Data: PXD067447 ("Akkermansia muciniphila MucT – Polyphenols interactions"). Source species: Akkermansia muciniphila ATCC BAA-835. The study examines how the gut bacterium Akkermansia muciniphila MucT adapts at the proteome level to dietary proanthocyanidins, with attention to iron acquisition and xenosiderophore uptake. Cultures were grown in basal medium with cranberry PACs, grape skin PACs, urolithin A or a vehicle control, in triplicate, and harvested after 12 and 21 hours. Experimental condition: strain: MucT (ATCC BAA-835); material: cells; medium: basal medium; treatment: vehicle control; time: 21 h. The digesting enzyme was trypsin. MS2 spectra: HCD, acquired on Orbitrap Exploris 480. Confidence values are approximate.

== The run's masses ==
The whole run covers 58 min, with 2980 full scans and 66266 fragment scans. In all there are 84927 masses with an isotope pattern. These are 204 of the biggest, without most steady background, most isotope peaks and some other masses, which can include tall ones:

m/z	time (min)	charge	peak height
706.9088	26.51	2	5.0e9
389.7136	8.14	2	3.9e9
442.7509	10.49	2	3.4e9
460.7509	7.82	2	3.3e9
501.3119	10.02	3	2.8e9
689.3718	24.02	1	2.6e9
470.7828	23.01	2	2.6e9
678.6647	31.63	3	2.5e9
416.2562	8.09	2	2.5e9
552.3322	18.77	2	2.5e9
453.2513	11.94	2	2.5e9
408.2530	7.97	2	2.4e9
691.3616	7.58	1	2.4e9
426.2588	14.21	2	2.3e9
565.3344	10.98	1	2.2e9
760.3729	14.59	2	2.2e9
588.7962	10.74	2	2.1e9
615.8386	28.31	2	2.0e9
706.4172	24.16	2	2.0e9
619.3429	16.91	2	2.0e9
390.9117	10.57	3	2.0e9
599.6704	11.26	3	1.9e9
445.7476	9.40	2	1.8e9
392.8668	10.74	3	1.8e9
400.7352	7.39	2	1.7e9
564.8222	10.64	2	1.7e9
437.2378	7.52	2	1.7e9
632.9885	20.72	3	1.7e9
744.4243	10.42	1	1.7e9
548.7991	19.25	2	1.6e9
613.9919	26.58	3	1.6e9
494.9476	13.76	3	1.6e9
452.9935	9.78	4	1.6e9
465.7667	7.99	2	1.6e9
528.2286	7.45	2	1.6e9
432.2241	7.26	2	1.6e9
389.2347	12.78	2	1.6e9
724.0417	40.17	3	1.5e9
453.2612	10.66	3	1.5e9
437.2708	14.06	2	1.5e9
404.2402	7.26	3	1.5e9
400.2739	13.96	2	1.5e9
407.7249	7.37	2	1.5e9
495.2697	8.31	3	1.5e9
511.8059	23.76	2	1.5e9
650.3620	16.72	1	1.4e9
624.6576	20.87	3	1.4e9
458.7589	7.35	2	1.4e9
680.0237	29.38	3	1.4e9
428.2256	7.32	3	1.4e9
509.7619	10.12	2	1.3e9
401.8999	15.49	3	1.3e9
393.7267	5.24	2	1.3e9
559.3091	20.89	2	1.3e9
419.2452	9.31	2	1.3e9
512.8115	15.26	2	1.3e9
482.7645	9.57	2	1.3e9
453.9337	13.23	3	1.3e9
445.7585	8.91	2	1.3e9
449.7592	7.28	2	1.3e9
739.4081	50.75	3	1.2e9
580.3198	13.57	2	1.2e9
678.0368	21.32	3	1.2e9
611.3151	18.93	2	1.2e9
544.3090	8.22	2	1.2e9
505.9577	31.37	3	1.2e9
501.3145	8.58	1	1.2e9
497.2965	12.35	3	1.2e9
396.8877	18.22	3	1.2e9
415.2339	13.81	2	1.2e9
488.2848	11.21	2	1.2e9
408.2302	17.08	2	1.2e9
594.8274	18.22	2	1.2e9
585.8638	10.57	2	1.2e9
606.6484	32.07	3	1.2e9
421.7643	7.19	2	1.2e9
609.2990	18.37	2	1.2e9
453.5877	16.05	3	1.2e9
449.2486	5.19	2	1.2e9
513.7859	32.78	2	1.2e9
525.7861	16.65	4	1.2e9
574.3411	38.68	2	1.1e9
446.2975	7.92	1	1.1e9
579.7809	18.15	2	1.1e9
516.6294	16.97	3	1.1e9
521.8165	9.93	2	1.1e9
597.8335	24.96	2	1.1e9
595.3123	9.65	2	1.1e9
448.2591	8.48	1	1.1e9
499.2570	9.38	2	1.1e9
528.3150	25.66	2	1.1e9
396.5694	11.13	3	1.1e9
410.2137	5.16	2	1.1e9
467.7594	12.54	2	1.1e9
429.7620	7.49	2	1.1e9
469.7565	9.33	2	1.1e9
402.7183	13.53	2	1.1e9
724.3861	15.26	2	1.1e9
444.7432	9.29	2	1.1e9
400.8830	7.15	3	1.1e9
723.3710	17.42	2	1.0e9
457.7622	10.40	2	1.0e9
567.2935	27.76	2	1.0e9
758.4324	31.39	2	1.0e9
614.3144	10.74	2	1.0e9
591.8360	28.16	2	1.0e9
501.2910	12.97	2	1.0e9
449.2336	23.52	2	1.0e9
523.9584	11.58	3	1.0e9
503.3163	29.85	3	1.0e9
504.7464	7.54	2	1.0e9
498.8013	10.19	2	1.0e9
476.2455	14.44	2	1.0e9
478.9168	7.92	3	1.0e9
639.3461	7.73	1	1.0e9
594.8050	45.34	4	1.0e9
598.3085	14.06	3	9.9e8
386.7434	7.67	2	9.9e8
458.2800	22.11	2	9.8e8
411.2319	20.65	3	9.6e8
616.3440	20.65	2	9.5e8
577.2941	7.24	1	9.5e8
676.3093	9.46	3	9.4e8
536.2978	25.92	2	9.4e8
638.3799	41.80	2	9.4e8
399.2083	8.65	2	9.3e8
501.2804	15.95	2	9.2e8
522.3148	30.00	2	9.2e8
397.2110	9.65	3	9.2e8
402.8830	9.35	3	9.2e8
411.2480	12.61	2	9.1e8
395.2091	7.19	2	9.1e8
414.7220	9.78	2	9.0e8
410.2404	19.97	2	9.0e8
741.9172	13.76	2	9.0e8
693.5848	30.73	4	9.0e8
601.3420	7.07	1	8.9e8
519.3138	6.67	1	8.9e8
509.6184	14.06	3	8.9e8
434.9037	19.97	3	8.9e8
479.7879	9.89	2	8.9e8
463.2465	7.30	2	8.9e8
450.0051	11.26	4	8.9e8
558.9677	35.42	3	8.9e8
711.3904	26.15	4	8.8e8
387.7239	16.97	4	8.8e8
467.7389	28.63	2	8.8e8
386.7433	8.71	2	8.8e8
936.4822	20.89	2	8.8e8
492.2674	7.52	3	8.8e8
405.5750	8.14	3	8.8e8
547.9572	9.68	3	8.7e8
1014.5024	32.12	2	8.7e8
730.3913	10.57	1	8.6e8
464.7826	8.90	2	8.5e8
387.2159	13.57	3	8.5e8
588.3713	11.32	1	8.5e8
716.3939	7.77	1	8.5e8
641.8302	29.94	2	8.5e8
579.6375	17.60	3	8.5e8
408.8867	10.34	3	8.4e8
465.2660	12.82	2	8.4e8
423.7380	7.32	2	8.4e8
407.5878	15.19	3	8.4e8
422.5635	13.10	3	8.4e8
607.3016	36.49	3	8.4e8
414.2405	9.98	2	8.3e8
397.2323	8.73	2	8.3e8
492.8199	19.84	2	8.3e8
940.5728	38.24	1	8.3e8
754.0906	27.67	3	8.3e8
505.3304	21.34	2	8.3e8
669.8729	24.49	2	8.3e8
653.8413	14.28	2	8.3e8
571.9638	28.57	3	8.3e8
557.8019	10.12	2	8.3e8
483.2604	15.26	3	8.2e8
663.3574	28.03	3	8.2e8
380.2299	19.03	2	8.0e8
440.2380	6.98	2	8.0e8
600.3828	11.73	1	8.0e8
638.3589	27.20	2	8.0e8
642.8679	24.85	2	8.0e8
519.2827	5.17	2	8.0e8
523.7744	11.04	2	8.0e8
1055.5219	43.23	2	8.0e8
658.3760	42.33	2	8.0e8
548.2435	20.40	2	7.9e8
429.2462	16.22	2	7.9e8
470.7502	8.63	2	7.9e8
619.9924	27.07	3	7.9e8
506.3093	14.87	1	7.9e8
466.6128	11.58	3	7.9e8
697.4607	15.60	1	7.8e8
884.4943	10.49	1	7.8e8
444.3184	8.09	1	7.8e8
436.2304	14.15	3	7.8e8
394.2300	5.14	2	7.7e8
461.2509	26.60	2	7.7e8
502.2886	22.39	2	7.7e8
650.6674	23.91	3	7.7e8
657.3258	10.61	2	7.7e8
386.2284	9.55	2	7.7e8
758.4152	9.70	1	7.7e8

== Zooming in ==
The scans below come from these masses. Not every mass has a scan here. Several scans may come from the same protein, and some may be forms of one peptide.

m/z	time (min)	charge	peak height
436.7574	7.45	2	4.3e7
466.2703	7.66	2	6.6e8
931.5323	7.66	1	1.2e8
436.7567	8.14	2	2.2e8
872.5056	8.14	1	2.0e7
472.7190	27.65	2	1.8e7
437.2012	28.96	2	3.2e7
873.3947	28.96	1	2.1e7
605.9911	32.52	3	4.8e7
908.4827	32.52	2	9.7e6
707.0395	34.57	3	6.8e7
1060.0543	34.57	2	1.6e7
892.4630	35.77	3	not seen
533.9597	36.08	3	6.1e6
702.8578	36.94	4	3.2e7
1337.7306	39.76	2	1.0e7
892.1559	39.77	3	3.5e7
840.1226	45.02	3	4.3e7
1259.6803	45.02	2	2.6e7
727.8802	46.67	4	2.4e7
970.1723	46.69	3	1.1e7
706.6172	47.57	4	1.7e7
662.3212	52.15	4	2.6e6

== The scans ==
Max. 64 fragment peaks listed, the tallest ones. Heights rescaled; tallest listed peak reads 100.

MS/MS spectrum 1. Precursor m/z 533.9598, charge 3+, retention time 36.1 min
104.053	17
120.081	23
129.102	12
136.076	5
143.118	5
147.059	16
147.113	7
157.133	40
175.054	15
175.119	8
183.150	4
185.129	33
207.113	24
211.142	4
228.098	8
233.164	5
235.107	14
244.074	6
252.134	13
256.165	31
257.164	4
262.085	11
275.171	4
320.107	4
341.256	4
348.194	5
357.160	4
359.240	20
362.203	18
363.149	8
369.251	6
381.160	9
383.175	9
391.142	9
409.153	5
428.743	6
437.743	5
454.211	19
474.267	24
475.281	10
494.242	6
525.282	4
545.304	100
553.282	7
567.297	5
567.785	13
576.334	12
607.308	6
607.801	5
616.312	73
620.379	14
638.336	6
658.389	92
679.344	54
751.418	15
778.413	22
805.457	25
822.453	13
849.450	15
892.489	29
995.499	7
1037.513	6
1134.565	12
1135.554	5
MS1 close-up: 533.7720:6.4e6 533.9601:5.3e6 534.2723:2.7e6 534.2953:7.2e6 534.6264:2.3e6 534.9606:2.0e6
Annotation: y1 (147.11), y2 (275.17), y3 (362.20), y5 (576.33), y6 (679.34), y7 (778.41), y8 (849.45), y10 (1037.51), y11 (1134.57), y11^2 (567.79), y12^2 (616.31), b2 (185.13), b3 (256.17), b4 (369.25), b7 (620.38), b8 (751.42), b9 (822.45), y1-H2O (129.10), y12-H2O^2 (607.31), y12-NH3^2 (607.80), a2 (157.13), a4 (341.26), int LP-CO (183.15), int LP (211.14), int PPG (252.13), int PGMA (357.16), int PPGM (383.18), int PPGMA (454.21), int PPGMAV (553.28), immonium M (104.05)
Peptide candidates: {"ALALPPGMAVCTLSQK": 0.99}
From: Alanine--glyoxylate transaminase (Amuc_0703, B2UQ05)
Looks chimeric with: ACSFLADLAR, 2+, precursor 533.77. Ions: b2 (175.05), y1 (175.12), b3 (262.09), y3 (359.24), b4 (409.15), y4 (474.27), y5 (545.30), y6 (658.39), y7 (805.46), y8 (892.49), y9 (995.50)

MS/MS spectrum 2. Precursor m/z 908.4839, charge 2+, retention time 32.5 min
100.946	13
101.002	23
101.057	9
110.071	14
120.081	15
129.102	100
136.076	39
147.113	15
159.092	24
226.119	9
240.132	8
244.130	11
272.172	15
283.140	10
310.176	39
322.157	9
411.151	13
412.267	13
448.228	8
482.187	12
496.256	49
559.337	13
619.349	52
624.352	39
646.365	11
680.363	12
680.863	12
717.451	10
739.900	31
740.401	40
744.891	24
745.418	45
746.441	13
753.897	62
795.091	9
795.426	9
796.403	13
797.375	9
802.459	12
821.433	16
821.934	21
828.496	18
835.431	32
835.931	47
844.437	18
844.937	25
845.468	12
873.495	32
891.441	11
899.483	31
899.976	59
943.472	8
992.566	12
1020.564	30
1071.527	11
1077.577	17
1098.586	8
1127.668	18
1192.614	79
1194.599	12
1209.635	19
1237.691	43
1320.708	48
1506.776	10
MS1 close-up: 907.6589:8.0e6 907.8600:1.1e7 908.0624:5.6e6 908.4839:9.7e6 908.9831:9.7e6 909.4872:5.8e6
Annotation: y1 (147.11), y2 (310.18), y3 (496.26), y4 (624.35), y6 (796.40), y7 (943.47), y9 (1071.53), b4 (412.27), b5 (559.34), b6 (646.37), b8 (802.46), b9 (873.50), b10 (1020.56), b11 (1077.58), b12 (1192.61), b13 (1320.71), b14 (1506.78), b14^2 (753.90), b15^2 (835.43), y1-H2O (129.10), y15-H2O^2 (821.43), b14-H2O^2 (744.89), a10 (992.57), parent-H2O^2 (899.48), parent-NH3^2 (899.98), int DK (244.13), immonium F (120.08), immonium Y (136.08), immonium W (159.09), y15-H2O^2+i (821.93), b15^2+i (835.93)
Peptide candidates: {"RAAIFSVGAFGDKWYK": 0.99}
From: Alanine--glyoxylate transaminase (Amuc_0703, B2UQ05)

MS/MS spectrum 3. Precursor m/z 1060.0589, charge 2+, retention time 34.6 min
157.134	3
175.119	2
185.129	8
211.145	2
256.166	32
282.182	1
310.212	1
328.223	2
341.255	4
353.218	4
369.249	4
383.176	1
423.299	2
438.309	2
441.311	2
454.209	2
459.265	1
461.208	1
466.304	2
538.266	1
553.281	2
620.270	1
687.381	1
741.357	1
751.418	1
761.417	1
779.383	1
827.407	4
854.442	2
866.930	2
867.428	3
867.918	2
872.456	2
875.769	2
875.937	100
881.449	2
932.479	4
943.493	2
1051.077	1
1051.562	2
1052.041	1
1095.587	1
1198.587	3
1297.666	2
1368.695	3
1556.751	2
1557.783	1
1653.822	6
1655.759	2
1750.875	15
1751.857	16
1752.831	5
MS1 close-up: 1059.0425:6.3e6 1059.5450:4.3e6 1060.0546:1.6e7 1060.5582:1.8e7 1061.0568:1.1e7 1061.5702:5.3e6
Compared with scan 1, this peptide measures about 519.25 Da heavier. Shared peaks include scan 1's b2, b3, b4 and b8. Moved by the same mass: scan 1's y3 to 881.45 (y7 here), y5 to 1095.59 (y9 here), y6 to 1198.59 (y10 here), y7 to 1297.67 (y11 here), y8 to 1368.70 (y12 here).
Annotation: y1 (175.12), y4 (538.27), y7 (881.45), y9 (1095.59), y10 (1198.59), y11 (1297.67), y12 (1368.70), y14 (1556.75), y15 (1653.82), y15^2 (827.41), y16 (1750.88), y16^2 (875.94), y17^2 (932.48), b2 (185.13), b3 (256.17), b4 (369.25), b5 (466.30), b8 (751.42), y13-H2O^2 (741.36), y16-H2O^2 (866.93), y16-NH3^2 (867.43), a2 (157.13), a4 (341.26), a5 (438.31), parent-NH3^2 (1051.56), int LP (211.15), int ALP (282.18), int PPGM (383.18), int PPGMA (454.21), int PPGMAV (553.28)
Peptide candidates: {"ALALPPGMAVCTLSQKAYER": 0.99}
From: Alanine--glyoxylate transaminase (Amuc_0703, B2UQ05)

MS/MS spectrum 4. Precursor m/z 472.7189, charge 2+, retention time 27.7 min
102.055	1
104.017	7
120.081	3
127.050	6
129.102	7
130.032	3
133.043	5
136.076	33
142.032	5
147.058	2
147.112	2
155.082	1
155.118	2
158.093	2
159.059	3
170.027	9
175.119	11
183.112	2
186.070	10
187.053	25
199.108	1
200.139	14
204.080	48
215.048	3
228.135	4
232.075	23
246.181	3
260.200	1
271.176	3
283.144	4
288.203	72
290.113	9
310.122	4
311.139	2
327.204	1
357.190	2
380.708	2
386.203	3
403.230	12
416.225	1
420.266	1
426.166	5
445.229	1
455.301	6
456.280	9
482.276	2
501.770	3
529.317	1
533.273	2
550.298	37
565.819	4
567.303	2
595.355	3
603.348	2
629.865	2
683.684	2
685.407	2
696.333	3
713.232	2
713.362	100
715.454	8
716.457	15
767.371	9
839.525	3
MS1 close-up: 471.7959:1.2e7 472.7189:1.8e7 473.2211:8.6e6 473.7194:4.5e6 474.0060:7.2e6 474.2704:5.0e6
Annotation: y1 (175.12), y2 (288.20), y3 (403.23), y4 (550.30), y5 (713.36), b2 (232.08), y1-NH3 (158.09), y2-NH3 (271.18), y3-NH3 (386.20), y4-NH3 (533.27), y5-NH3 (696.33), a2 (204.08), int YF-CO (283.14), int YF (311.14), int YFD (426.17), immonium F (120.08), immonium Y (136.08)
Peptide candidates: {"GC(+71.04)YFDLR": 0.75}
From: Alanine--glyoxylate transaminase (Amuc_0703, B2UQ05), if the peptide is right

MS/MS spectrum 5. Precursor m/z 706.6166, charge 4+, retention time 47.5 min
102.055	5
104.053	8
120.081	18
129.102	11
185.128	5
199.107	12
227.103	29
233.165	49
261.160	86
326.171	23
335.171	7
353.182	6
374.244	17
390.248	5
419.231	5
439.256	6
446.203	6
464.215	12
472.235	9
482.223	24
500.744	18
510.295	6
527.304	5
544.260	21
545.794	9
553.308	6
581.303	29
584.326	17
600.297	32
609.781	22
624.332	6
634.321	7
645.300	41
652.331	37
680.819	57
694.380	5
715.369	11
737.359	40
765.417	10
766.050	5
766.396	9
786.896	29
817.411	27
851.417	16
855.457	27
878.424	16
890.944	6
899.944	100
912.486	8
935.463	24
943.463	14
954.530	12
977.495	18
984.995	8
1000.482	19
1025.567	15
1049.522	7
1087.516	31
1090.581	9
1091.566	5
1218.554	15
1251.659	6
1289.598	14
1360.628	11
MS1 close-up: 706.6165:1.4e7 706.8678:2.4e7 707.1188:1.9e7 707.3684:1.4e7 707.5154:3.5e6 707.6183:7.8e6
Annotation: y3 (390.25), y4 (527.30), y5 (584.33), y6 (715.37), y8 (943.46), y8^2 (472.24), y9 (1000.48), y9^2 (500.74), y10 (1087.52), y10^2 (544.26), y11 (1218.55), y11^2 (609.78), y12 (1289.60), y12^2 (645.30), y13 (1360.63), y13^2 (680.82), y14^2 (737.36), y15^2 (786.90), y16^2 (851.42), y17^2 (899.94), y17^3 (600.30), y18^2 (935.46), y19^2 (985.00), y20^2 (1049.52), y22^3 (766.05), y24^3 (817.41), b2 (261.16), b3 (374.24), b8 (855.46), b9 (954.53), b10 (1025.57), b12 (1251.66), y1-H2O (129.10), y17-H2O^2 (890.94), a2 (233.17), int LA (185.13), int PT (199.11), int PE (227.10), int PEV (326.17), int PGPT (353.18), int PEVL (439.26), int PGPTE (482.22), int PEVLA (510.30), immonium E (102.06), immonium M (104.05), immonium F (120.08)
Peptide candidates: {"LFIPGPTEVAPEVLAAMSGPMMGHRSK": 0.99}
From: Alanine--glyoxylate transaminase (Amuc_0703, B2UQ05)

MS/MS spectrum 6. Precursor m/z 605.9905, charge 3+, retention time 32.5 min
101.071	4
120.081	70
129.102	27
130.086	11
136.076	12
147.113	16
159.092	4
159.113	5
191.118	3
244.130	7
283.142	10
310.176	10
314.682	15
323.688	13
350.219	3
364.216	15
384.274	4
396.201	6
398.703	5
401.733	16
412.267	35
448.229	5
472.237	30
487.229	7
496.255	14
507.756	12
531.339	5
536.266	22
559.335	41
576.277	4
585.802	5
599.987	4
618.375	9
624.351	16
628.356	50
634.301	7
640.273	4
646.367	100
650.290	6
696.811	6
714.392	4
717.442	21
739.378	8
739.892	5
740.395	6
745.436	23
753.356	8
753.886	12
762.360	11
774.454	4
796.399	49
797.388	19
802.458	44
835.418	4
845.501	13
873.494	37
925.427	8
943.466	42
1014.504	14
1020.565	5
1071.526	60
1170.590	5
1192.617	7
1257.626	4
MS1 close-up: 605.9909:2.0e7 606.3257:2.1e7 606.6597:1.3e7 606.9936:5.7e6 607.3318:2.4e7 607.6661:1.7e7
The same neutral mass as scan 2, in a different charge state and at about the same time. Recurring here: scan 2's b12, y1, y2, y3, y4, y6, y7 and y9.
Annotation: y1 (147.11), y2 (310.18), y3 (496.26), y4 (624.35), y5 (739.38), y6 (796.40), y6^2 (398.70), y7 (943.47), y7^2 (472.24), y8 (1014.50), y8^2 (507.76), y9 (1071.53), y9^2 (536.27), y10 (1170.59), y10^2 (585.80), y11 (1257.63), b4 (412.27), b5 (559.34), b6 (646.37), b6^2 (323.69), b7 (745.44), b8 (802.46), b8^2 (401.73), b9 (873.49), b10 (1020.57), b12 (1192.62), y1-H2O (129.10), y1-NH3 (130.09), b6-H2O (628.36), b6-H2O^2 (314.68), b7-H2O^2 (364.22), a4 (384.27), a5 (531.34), a6 (618.38), a7 (717.44), a9 (845.50), parent-H2O^3 (599.99), int DK (244.13), int GDKW (487.23), immonium F (120.08), immonium Y (136.08), immonium W (159.09)
Peptide candidates: {"RAAIFSVGAFGDKWYK": 0.99}
From: Alanine--glyoxylate transaminase (Amuc_0703, B2UQ05)

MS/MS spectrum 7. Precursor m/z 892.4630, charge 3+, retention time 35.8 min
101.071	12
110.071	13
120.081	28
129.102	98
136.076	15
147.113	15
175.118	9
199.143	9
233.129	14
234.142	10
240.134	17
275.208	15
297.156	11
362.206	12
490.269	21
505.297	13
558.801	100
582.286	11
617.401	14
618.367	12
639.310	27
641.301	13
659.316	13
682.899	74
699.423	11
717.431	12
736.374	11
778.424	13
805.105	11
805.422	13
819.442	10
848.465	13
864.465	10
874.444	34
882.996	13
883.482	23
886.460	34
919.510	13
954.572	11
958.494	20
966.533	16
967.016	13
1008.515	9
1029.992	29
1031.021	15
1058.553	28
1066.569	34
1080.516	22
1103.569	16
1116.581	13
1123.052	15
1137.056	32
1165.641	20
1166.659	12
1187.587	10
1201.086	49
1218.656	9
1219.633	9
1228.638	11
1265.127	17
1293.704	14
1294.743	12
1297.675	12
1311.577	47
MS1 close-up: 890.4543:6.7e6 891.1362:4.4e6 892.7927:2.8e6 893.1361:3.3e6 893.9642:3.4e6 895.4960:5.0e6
Annotation: y1 (147.11), y2 (275.21), y5 (617.40), y11^2 (682.90), b12 (1311.58), b18^2 (1029.99), b19^2 (1080.52), b20^2 (1137.06), b21^2 (1201.09), b22^2 (1265.13), y1-H2O (129.10), parent-H2O^3 (886.46), immonium Q (101.07), immonium F (120.08), immonium Y (136.08)
Peptide candidates: {"TASVPNRGCYFDLRSIYDTIQKK": 0.90}
From: Alanine--glyoxylate transaminase (Amuc_0703, B2UQ05)

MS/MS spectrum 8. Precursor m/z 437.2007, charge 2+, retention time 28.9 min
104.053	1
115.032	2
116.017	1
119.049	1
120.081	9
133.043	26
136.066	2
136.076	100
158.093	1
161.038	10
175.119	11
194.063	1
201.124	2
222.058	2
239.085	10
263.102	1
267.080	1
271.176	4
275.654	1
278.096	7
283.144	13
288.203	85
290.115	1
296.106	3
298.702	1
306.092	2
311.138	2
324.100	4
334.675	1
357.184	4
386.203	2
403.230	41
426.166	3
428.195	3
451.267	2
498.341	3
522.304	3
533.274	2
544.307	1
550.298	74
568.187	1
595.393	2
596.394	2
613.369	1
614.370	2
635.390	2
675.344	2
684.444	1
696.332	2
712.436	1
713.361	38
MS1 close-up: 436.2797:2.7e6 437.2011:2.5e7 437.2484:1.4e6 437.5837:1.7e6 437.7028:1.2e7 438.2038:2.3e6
Annotation: y1 (175.12), y2 (288.20), y3 (403.23), y4 (550.30), y4^2 (275.65), y5 (713.36), y5^2 (357.18), b2 (161.04), b3 (324.10), y1-NH3 (158.09), y2-NH3 (271.18), y3-NH3 (386.20), y4-NH3 (533.27), y5-NH3 (696.33), b3-H2O (306.09), b5-H2O (568.19), a2 (133.04), a3 (296.11), parent-H2O^2 (428.20), int CY-CO (239.09), int FD (263.10), int CY (267.08), int YF-CO (283.14), int YF (311.14), int YFD (426.17), immonium F (120.08), immonium Y (136.08)
Peptide candidates: {"GCYFDLR": 0.99}
From: Alanine--glyoxylate transaminase (Amuc_0703, B2UQ05)
Looks chimeric with: TERIIVPPIIR, 3+, precursor 436.28. Ions: y4 (498.34), y5 (595.39), b5 (613.37), b6 (712.44)

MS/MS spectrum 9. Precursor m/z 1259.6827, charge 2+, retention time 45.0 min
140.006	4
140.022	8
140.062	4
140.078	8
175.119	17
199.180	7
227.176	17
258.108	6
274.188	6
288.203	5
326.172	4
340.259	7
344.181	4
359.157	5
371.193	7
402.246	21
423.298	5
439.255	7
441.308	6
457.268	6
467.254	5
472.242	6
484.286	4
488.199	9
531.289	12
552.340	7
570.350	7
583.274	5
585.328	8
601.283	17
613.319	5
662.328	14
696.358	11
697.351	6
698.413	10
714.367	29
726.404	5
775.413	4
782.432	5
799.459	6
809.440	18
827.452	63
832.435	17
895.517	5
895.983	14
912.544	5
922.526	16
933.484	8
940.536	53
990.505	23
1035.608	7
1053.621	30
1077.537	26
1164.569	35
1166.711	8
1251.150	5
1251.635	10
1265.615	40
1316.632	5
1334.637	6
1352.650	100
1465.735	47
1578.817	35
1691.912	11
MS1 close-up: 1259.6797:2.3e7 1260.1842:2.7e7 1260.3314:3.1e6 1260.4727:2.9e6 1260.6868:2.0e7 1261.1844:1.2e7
Annotation: y1 (175.12), y2 (274.19), y4 (402.25), y5 (531.29), y6 (662.33), y7 (775.41), y8 (832.44), y9 (933.48), y10 (990.51), y11 (1077.54), y12 (1164.57), y13 (1265.62), y14 (1352.65), y15 (1465.74), y16 (1578.82), y17 (1691.91), b2 (227.18), b3 (340.26), b4 (441.31), b5 (570.35), b6 (698.41), b7 (827.45), b8 (940.54), b9 (1053.62), b10 (1166.71), y14-H2O (1334.64), b4-H2O (423.30), b5-H2O (552.34), b7-H2O (809.44), b8-H2O (922.53), b9-H2O (1035.61), a2 (199.18), a7 (799.46), a8 (912.54), int EQ (258.11), int LTE-H2O (326.17), int LTE (344.18), int TEQ (359.16), int QEI (371.19), int LLTE (457.27), int LTEQ (472.24), int TEQE (488.20)
Peptide candidates: {"ILLTEQEILLSTSSGTGLMEGAVR": 0.99}
From: Alanine--glyoxylate transaminase (Amuc_0703, B2UQ05)

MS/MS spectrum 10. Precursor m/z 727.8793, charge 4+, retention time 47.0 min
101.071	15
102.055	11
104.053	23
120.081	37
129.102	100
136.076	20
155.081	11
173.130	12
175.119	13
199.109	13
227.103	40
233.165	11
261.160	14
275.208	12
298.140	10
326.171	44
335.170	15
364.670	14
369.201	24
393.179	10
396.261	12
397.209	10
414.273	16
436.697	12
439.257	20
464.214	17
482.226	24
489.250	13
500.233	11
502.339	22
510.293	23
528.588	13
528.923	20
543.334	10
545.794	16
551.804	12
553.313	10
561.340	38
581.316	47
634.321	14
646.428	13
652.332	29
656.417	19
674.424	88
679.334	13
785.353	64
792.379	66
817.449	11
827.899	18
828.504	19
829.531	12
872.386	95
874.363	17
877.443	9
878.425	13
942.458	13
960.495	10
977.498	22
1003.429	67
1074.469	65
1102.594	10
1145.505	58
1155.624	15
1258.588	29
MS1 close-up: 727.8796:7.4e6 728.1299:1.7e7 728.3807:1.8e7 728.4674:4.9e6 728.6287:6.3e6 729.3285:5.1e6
Annotation: y1 (175.12), y3 (369.20), y4 (500.23), y6^2 (364.67), y7 (785.35), y7^2 (393.18), y8 (872.39), y8^2 (436.70), y9 (1003.43), y10 (1074.47), y11 (1145.51), y12 (1258.59), y13^2 (679.33), y15^2 (792.38), y15^3 (528.59), y16^2 (827.90), y17^2 (877.44), b4 (414.27), b5 (561.34), b6 (674.42), b8 (828.50), b2-H2O (155.08), b4-H2O (396.26), b5-H2O (543.33), b6-H2O (656.42), b16-NH3^2 (817.45), a6 (646.43), int PT (199.11), int PE (227.10), int LF-CO (233.17), int LF (261.16), int APE (298.14), int PEV (326.17), int EVAP (397.21), int PEVL (439.26), int PGPTE (482.23), int KLFI (502.34), int PEVLA (510.29), immonium E (102.06), immonium M (104.05), immonium F (120.08), y15^3+i (528.92)
Peptide candidates: {"ATKLFIPGPTEVAPEVLAAMSGPMMGHR": 0.99}
From: Alanine--glyoxylate transaminase (Amuc_0703, B2UQ05)

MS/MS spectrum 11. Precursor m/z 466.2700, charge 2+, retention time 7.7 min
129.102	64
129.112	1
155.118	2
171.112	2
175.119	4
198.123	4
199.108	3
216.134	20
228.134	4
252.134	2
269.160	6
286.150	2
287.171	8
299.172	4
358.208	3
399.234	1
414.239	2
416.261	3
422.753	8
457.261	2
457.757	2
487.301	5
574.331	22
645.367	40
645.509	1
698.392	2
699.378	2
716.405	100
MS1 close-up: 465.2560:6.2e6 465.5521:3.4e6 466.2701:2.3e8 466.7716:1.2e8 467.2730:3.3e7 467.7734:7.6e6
Annotation: y1 (175.12), y3 (416.26), y4 (487.30), y5 (574.33), y6 (645.37), y7 (716.41), y8^2 (422.75), b2 (216.13), b3 (287.17), b4 (358.21), y2-NH3 (286.15), y3-NH3 (399.23), y7-H2O (698.39), y7-NH3 (699.38), y8-NH3^2 (414.24), b2-H2O (198.12), b2-NH3 (199.11), b3-H2O (269.16), parent-H2O^2 (457.26), parent-NH3^2 (457.76)
Peptide candidates: {"SKAASALQR": 0.99}
From: Alanine--glyoxylate transaminase (Amuc_0703, B2UQ05)

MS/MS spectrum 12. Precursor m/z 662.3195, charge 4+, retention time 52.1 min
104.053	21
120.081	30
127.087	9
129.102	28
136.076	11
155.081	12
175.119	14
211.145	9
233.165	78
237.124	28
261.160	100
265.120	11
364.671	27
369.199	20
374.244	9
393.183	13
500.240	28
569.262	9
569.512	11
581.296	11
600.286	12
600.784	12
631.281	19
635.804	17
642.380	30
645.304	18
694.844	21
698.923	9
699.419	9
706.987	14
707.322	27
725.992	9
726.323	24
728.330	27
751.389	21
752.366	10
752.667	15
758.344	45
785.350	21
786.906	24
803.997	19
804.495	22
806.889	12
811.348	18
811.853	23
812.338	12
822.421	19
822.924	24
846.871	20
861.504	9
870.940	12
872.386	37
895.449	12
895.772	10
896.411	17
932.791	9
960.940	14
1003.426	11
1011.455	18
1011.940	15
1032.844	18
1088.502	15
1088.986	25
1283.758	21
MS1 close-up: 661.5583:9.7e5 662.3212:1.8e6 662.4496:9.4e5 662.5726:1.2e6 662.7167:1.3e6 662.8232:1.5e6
Compared with scan 5, the neutral mass is about 177.19 Da lighter. Shared peaks include scan 5's b2 and b3. Moved by the same mass, divided by the ion's charge: that scan's y17^2 to 811.35 (y15^2 here), y18^2 to 846.87 (y16^2 here), y19^2 to 896.41 (y17^2 here), y22^3 to 706.99 (y20^3 here), y24^3 to 758.34 (y22^3 here).
Annotation: y1 (175.12), y3 (369.20), y4 (500.24), y5 (631.28), y6 (728.33), y6^2 (364.67), y7 (785.35), y7^2 (393.18), y8 (872.39), y9 (1003.43), y15^2 (811.35), y16^2 (846.87), y17^2 (896.41), y19^2 (1011.46), y20^3 (706.99), y21^3 (725.99), y22^3 (758.34), b2 (261.16), b3 (374.24), a2 (233.17), int PG-CO (127.09), int PG (155.08), int IP (211.15), int PGPTEV (581.30), immonium M (104.05), immonium F (120.08), y20^3+i (707.32), y21^3+i (726.32), y15^2+i (811.85)
Peptide candidates: {"LFIPGPTEVAPEVLAAMSGPMMGHR with a calcium ion in place of two protons (+37.947 Da) (unlocalised)": 0.90}
From: Alanine--glyoxylate transaminase (Amuc_0703, B2UQ05)

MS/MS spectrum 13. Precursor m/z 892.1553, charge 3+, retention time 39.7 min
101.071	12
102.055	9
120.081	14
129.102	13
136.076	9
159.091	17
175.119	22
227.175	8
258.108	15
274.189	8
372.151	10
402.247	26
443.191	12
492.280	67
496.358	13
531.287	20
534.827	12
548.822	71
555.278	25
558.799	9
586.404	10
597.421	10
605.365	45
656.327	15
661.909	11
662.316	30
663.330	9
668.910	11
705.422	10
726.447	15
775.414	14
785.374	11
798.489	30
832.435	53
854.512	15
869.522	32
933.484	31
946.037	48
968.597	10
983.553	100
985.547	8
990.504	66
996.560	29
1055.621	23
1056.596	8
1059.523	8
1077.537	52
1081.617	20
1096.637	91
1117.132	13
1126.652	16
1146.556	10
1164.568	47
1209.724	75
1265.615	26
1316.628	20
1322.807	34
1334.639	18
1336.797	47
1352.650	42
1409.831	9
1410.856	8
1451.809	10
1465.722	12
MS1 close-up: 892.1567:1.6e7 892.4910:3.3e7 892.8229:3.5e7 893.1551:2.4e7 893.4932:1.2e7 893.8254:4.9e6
Against scan 9, this peptide measures about 156.09 Da heavier. Shared peaks include that scan's y8, y9, y10, y11, y12, y13, y14 and y15. Moved by the same mass: scan 9's b3 to 496.36 (b4 here), b5 to 726.45 (b6 here), b6 to 854.51 (b7 here), b7 to 983.55 (b8 here), b8 to 1096.64 (b9 here).
Annotation: y1 (175.12), y2 (274.19), y4 (402.25), y5 (531.29), y7 (775.41), y8 (832.44), y9 (933.48), y10 (990.50), y11 (1077.54), y12 (1164.57), y13 (1265.62), y14 (1352.65), y15 (1465.72), b4 (496.36), b6 (726.45), b7 (854.51), b8 (983.55), b8^2 (492.28), b9 (1096.64), b9^2 (548.82), b10 (1209.72), b10^2 (605.37), b11 (1322.81), b11^2 (661.91), b12 (1409.83), b12^2 (705.42), y11-H2O (1059.52), y12-H2O (1146.56), y14-H2O (1334.64), int IL (227.18), int EQ (258.11), immonium Q (101.07), immonium E (102.06)
Peptide candidates: {"RILLTEQEILLSTSSGTGLMEGAVR": 0.99}
From: Alanine--glyoxylate transaminase (Amuc_0703, B2UQ05)

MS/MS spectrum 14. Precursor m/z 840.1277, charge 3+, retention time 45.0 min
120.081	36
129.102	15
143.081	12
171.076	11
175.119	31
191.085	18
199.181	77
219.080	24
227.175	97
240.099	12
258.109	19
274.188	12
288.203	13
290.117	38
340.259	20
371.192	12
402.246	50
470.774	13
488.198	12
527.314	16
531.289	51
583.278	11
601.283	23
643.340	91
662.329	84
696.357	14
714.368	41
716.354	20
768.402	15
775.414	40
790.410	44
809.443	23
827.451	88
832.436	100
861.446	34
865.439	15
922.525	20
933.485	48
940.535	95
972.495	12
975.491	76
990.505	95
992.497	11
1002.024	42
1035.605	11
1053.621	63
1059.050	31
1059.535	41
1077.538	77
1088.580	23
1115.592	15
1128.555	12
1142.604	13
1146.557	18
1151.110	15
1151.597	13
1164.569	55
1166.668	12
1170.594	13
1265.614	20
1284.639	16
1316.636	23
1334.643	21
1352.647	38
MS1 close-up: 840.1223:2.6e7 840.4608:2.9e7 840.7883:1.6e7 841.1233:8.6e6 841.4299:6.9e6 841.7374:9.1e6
The same neutral mass as scan 9, at another charge and at about the same time. The peaks in common include scan 9's y7, y8, y9, y10, y11, y12, y13 and y14.
Annotation: y1 (175.12), y2 (274.19), y4 (402.25), y5 (531.29), y6 (662.33), y7 (775.41), y8 (832.44), y9 (933.49), y10 (990.51), y11 (1077.54), y12 (1164.57), y13 (1265.61), y14 (1352.65), b2 (227.18), b3 (340.26), b7 (827.45), b8 (940.54), b9 (1053.62), y10-H2O (972.50), y11-H2O (1059.54), y12-H2O (1146.56), y14-H2O (1334.64), b7-H2O (809.44), b8-H2O (922.53), b9-H2O (1035.61), a2 (199.18), int EQ-H2O (240.10), int EQ (258.11), int QEI (371.19), int TEQE (488.20)
Peptide candidates: {"ILLTEQEILLSTSSGTGLMEGAVR": 0.90}
From: Alanine--glyoxylate transaminase (Amuc_0703, B2UQ05)

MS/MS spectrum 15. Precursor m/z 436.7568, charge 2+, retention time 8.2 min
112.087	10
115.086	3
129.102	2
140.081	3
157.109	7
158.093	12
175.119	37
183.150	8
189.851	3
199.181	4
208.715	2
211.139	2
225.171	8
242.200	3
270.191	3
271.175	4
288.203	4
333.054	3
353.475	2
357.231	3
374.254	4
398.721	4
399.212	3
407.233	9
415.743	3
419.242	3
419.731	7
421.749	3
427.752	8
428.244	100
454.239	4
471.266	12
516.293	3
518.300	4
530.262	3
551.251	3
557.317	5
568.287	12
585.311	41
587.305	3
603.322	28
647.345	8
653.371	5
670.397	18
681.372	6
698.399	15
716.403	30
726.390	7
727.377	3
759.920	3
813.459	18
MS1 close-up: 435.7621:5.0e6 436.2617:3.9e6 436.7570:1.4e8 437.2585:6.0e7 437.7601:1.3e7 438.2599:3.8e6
Annotation: y1 (175.12), y2 (288.20), y4 (516.29), y5 (603.32), y6 (716.40), b2 (270.19), b3 (357.23), b4 (471.27), b5 (585.31), b6 (698.40), y1-H2O (157.11), y1-NH3 (158.09), y2-NH3 (271.18), b4-NH3 (454.24), b5-NH3 (568.29), b6-NH3 (681.37), a2 (242.20), a5 (557.32), a6 (670.40), parent-H2O^2 (427.75), parent-NH3^2 (428.24), immonium R-NH3 (112.09)
Peptide candidates: {"RISNNLR": 0.99}
From: Alanine--glyoxylate transaminase (Amuc_0703, B2UQ05)

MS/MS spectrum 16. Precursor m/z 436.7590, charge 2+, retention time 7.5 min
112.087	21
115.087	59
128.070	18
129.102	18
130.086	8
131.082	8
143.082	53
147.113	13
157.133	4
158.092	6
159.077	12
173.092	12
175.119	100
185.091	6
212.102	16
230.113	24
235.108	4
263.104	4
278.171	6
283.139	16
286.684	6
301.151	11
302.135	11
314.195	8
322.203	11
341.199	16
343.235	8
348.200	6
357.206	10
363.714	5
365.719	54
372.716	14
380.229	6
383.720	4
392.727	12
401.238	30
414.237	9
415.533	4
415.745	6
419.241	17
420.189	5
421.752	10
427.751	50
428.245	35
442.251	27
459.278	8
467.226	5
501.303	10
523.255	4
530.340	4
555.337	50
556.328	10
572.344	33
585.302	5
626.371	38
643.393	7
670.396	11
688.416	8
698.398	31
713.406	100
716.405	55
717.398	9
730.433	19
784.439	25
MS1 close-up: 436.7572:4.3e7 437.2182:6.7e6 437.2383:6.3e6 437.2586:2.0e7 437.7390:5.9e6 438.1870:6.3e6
Annotation: y1 (175.12), y3 (459.28), y4^2 (286.68), y5 (643.39), y5^2 (322.20), y6 (730.43), y6^2 (365.72), y7^2 (401.24), b2 (143.08), b3 (230.11), b4 (301.15), b5 (414.24), b7 (698.40), y1-NH3 (158.09), y2-NH3 (314.20), y3-NH3 (442.25), y4-NH3 (555.34), y4-NH3^2 (278.17), y5-NH3 (626.37), y6-NH3 (713.41), y6-NH3^2 (357.21), y7-NH3 (784.44), y7-NH3^2 (392.73), b3-H2O (212.10), b4-H2O (283.14), a2 (115.09), a7 (670.40), parent-H2O^2 (427.75), parent-NH3^2 (428.25), int AS-CO (131.08), int AS (159.08), immonium R-NH3 (112.09)
Peptide candidates: {"AASALQRR": 0.99}
From: Alanine--glyoxylate transaminase (Amuc_0703, B2UQ05)

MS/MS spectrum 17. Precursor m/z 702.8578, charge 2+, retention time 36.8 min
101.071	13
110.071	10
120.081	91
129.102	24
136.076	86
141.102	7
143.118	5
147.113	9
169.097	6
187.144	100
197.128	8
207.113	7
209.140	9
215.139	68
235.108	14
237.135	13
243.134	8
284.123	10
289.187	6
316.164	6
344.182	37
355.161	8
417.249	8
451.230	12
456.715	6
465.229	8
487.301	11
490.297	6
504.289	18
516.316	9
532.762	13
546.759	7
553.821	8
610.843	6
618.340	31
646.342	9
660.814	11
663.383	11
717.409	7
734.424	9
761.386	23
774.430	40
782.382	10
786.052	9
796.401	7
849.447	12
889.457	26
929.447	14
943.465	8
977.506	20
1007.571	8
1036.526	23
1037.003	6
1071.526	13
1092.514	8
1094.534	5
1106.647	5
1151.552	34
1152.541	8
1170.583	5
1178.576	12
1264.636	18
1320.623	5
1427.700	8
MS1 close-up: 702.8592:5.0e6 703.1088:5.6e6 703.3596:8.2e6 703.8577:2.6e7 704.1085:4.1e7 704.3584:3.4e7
Against scan 6, this peptide measures about 411.25 Da lighter. Shared peaks include that scan's y1, y6, y7, y9 and y10.
Annotation: y1 (147.11), y6 (796.40), y7 (943.47), y9 (1071.53), y10 (1170.58), b2 (235.11), y1-H2O (129.10), b3-H2O (316.16), a2 (207.11), immonium F (120.08), immonium Y (136.08)
Peptide candidates: {"FSVGAFGDKWYK": 0.65}
From: Alanine--glyoxylate transaminase (Amuc_0703, B2UQ05), if the peptide is right

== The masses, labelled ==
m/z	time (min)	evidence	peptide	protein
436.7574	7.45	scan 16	AASALQRR	Alanine--glyoxylate transaminase (B2UQ05)
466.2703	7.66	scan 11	SKAASALQR	Alanine--glyoxylate transaminase (B2UQ05)
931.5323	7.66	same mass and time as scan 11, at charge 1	SKAASALQR	Alanine--glyoxylate transaminase (B2UQ05)
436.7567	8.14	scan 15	RISNNLR	Alanine--glyoxylate transaminase (B2UQ05)
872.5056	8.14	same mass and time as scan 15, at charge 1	RISNNLR	Alanine--glyoxylate transaminase (B2UQ05)
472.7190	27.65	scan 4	GC(+71.04)YFDLR (uncertain)	Alanine--glyoxylate transaminase (B2UQ05), if the peptide is right
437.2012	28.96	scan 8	GCYFDLR	Alanine--glyoxylate transaminase (B2UQ05)
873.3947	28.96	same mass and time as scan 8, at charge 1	GCYFDLR	Alanine--glyoxylate transaminase (B2UQ05)
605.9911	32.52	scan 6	RAAIFSVGAFGDKWYK	Alanine--glyoxylate transaminase (B2UQ05)
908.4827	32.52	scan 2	RAAIFSVGAFGDKWYK	Alanine--glyoxylate transaminase (B2UQ05)
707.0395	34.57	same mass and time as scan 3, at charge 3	ALALPPGMAVCTLSQKAYER	Alanine--glyoxylate transaminase (B2UQ05)
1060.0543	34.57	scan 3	ALALPPGMAVCTLSQKAYER	Alanine--glyoxylate transaminase (B2UQ05)
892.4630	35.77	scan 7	TASVPNRGCYFDLRSIYDTIQKK	Alanine--glyoxylate transaminase (B2UQ05)
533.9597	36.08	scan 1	ALALPPGMAVCTLSQK	Alanine--glyoxylate transaminase (B2UQ05)
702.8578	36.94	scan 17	FSVGAFGDKWYK (uncertain)	Alanine--glyoxylate transaminase (B2UQ05), if the peptide is right
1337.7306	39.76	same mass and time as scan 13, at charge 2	RILLTEQEILLSTSSGTGLMEGAVR	Alanine--glyoxylate transaminase (B2UQ05)
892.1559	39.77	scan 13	RILLTEQEILLSTSSGTGLMEGAVR	Alanine--glyoxylate transaminase (B2UQ05)
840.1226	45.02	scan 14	ILLTEQEILLSTSSGTGLMEGAVR	Alanine--glyoxylate transaminase (B2UQ05)
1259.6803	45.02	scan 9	ILLTEQEILLSTSSGTGLMEGAVR	Alanine--glyoxylate transaminase (B2UQ05)
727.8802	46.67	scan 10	ATKLFIPGPTEVAPEVLAAMSGPMMGHR	Alanine--glyoxylate transaminase (B2UQ05)
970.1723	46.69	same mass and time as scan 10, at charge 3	ATKLFIPGPTEVAPEVLAAMSGPMMGHR	Alanine--glyoxylate transaminase (B2UQ05)
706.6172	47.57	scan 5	LFIPGPTEVAPEVLAAMSGPMMGHRSK	Alanine--glyoxylate transaminase (B2UQ05)
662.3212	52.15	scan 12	LFIPGPTEVAPEVLAAMSGPMMGHR + a calcium ion in place of two protons (+37.947 Da) (site open)	Alanine--glyoxylate transaminase (B2UQ05)

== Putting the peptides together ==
- Scans 1, 2, 3, 5, 6, 7, 8, 9, 10, 11, 12, 13, 14, 15 and 16: 13 peptides of Alanine--glyoxylate transaminase (Amuc_0703, B2UQ05). These scans cover residues 2-70, 76-91 and 188-230 of its 357 residues. Scans 4 and 17 may belong here too.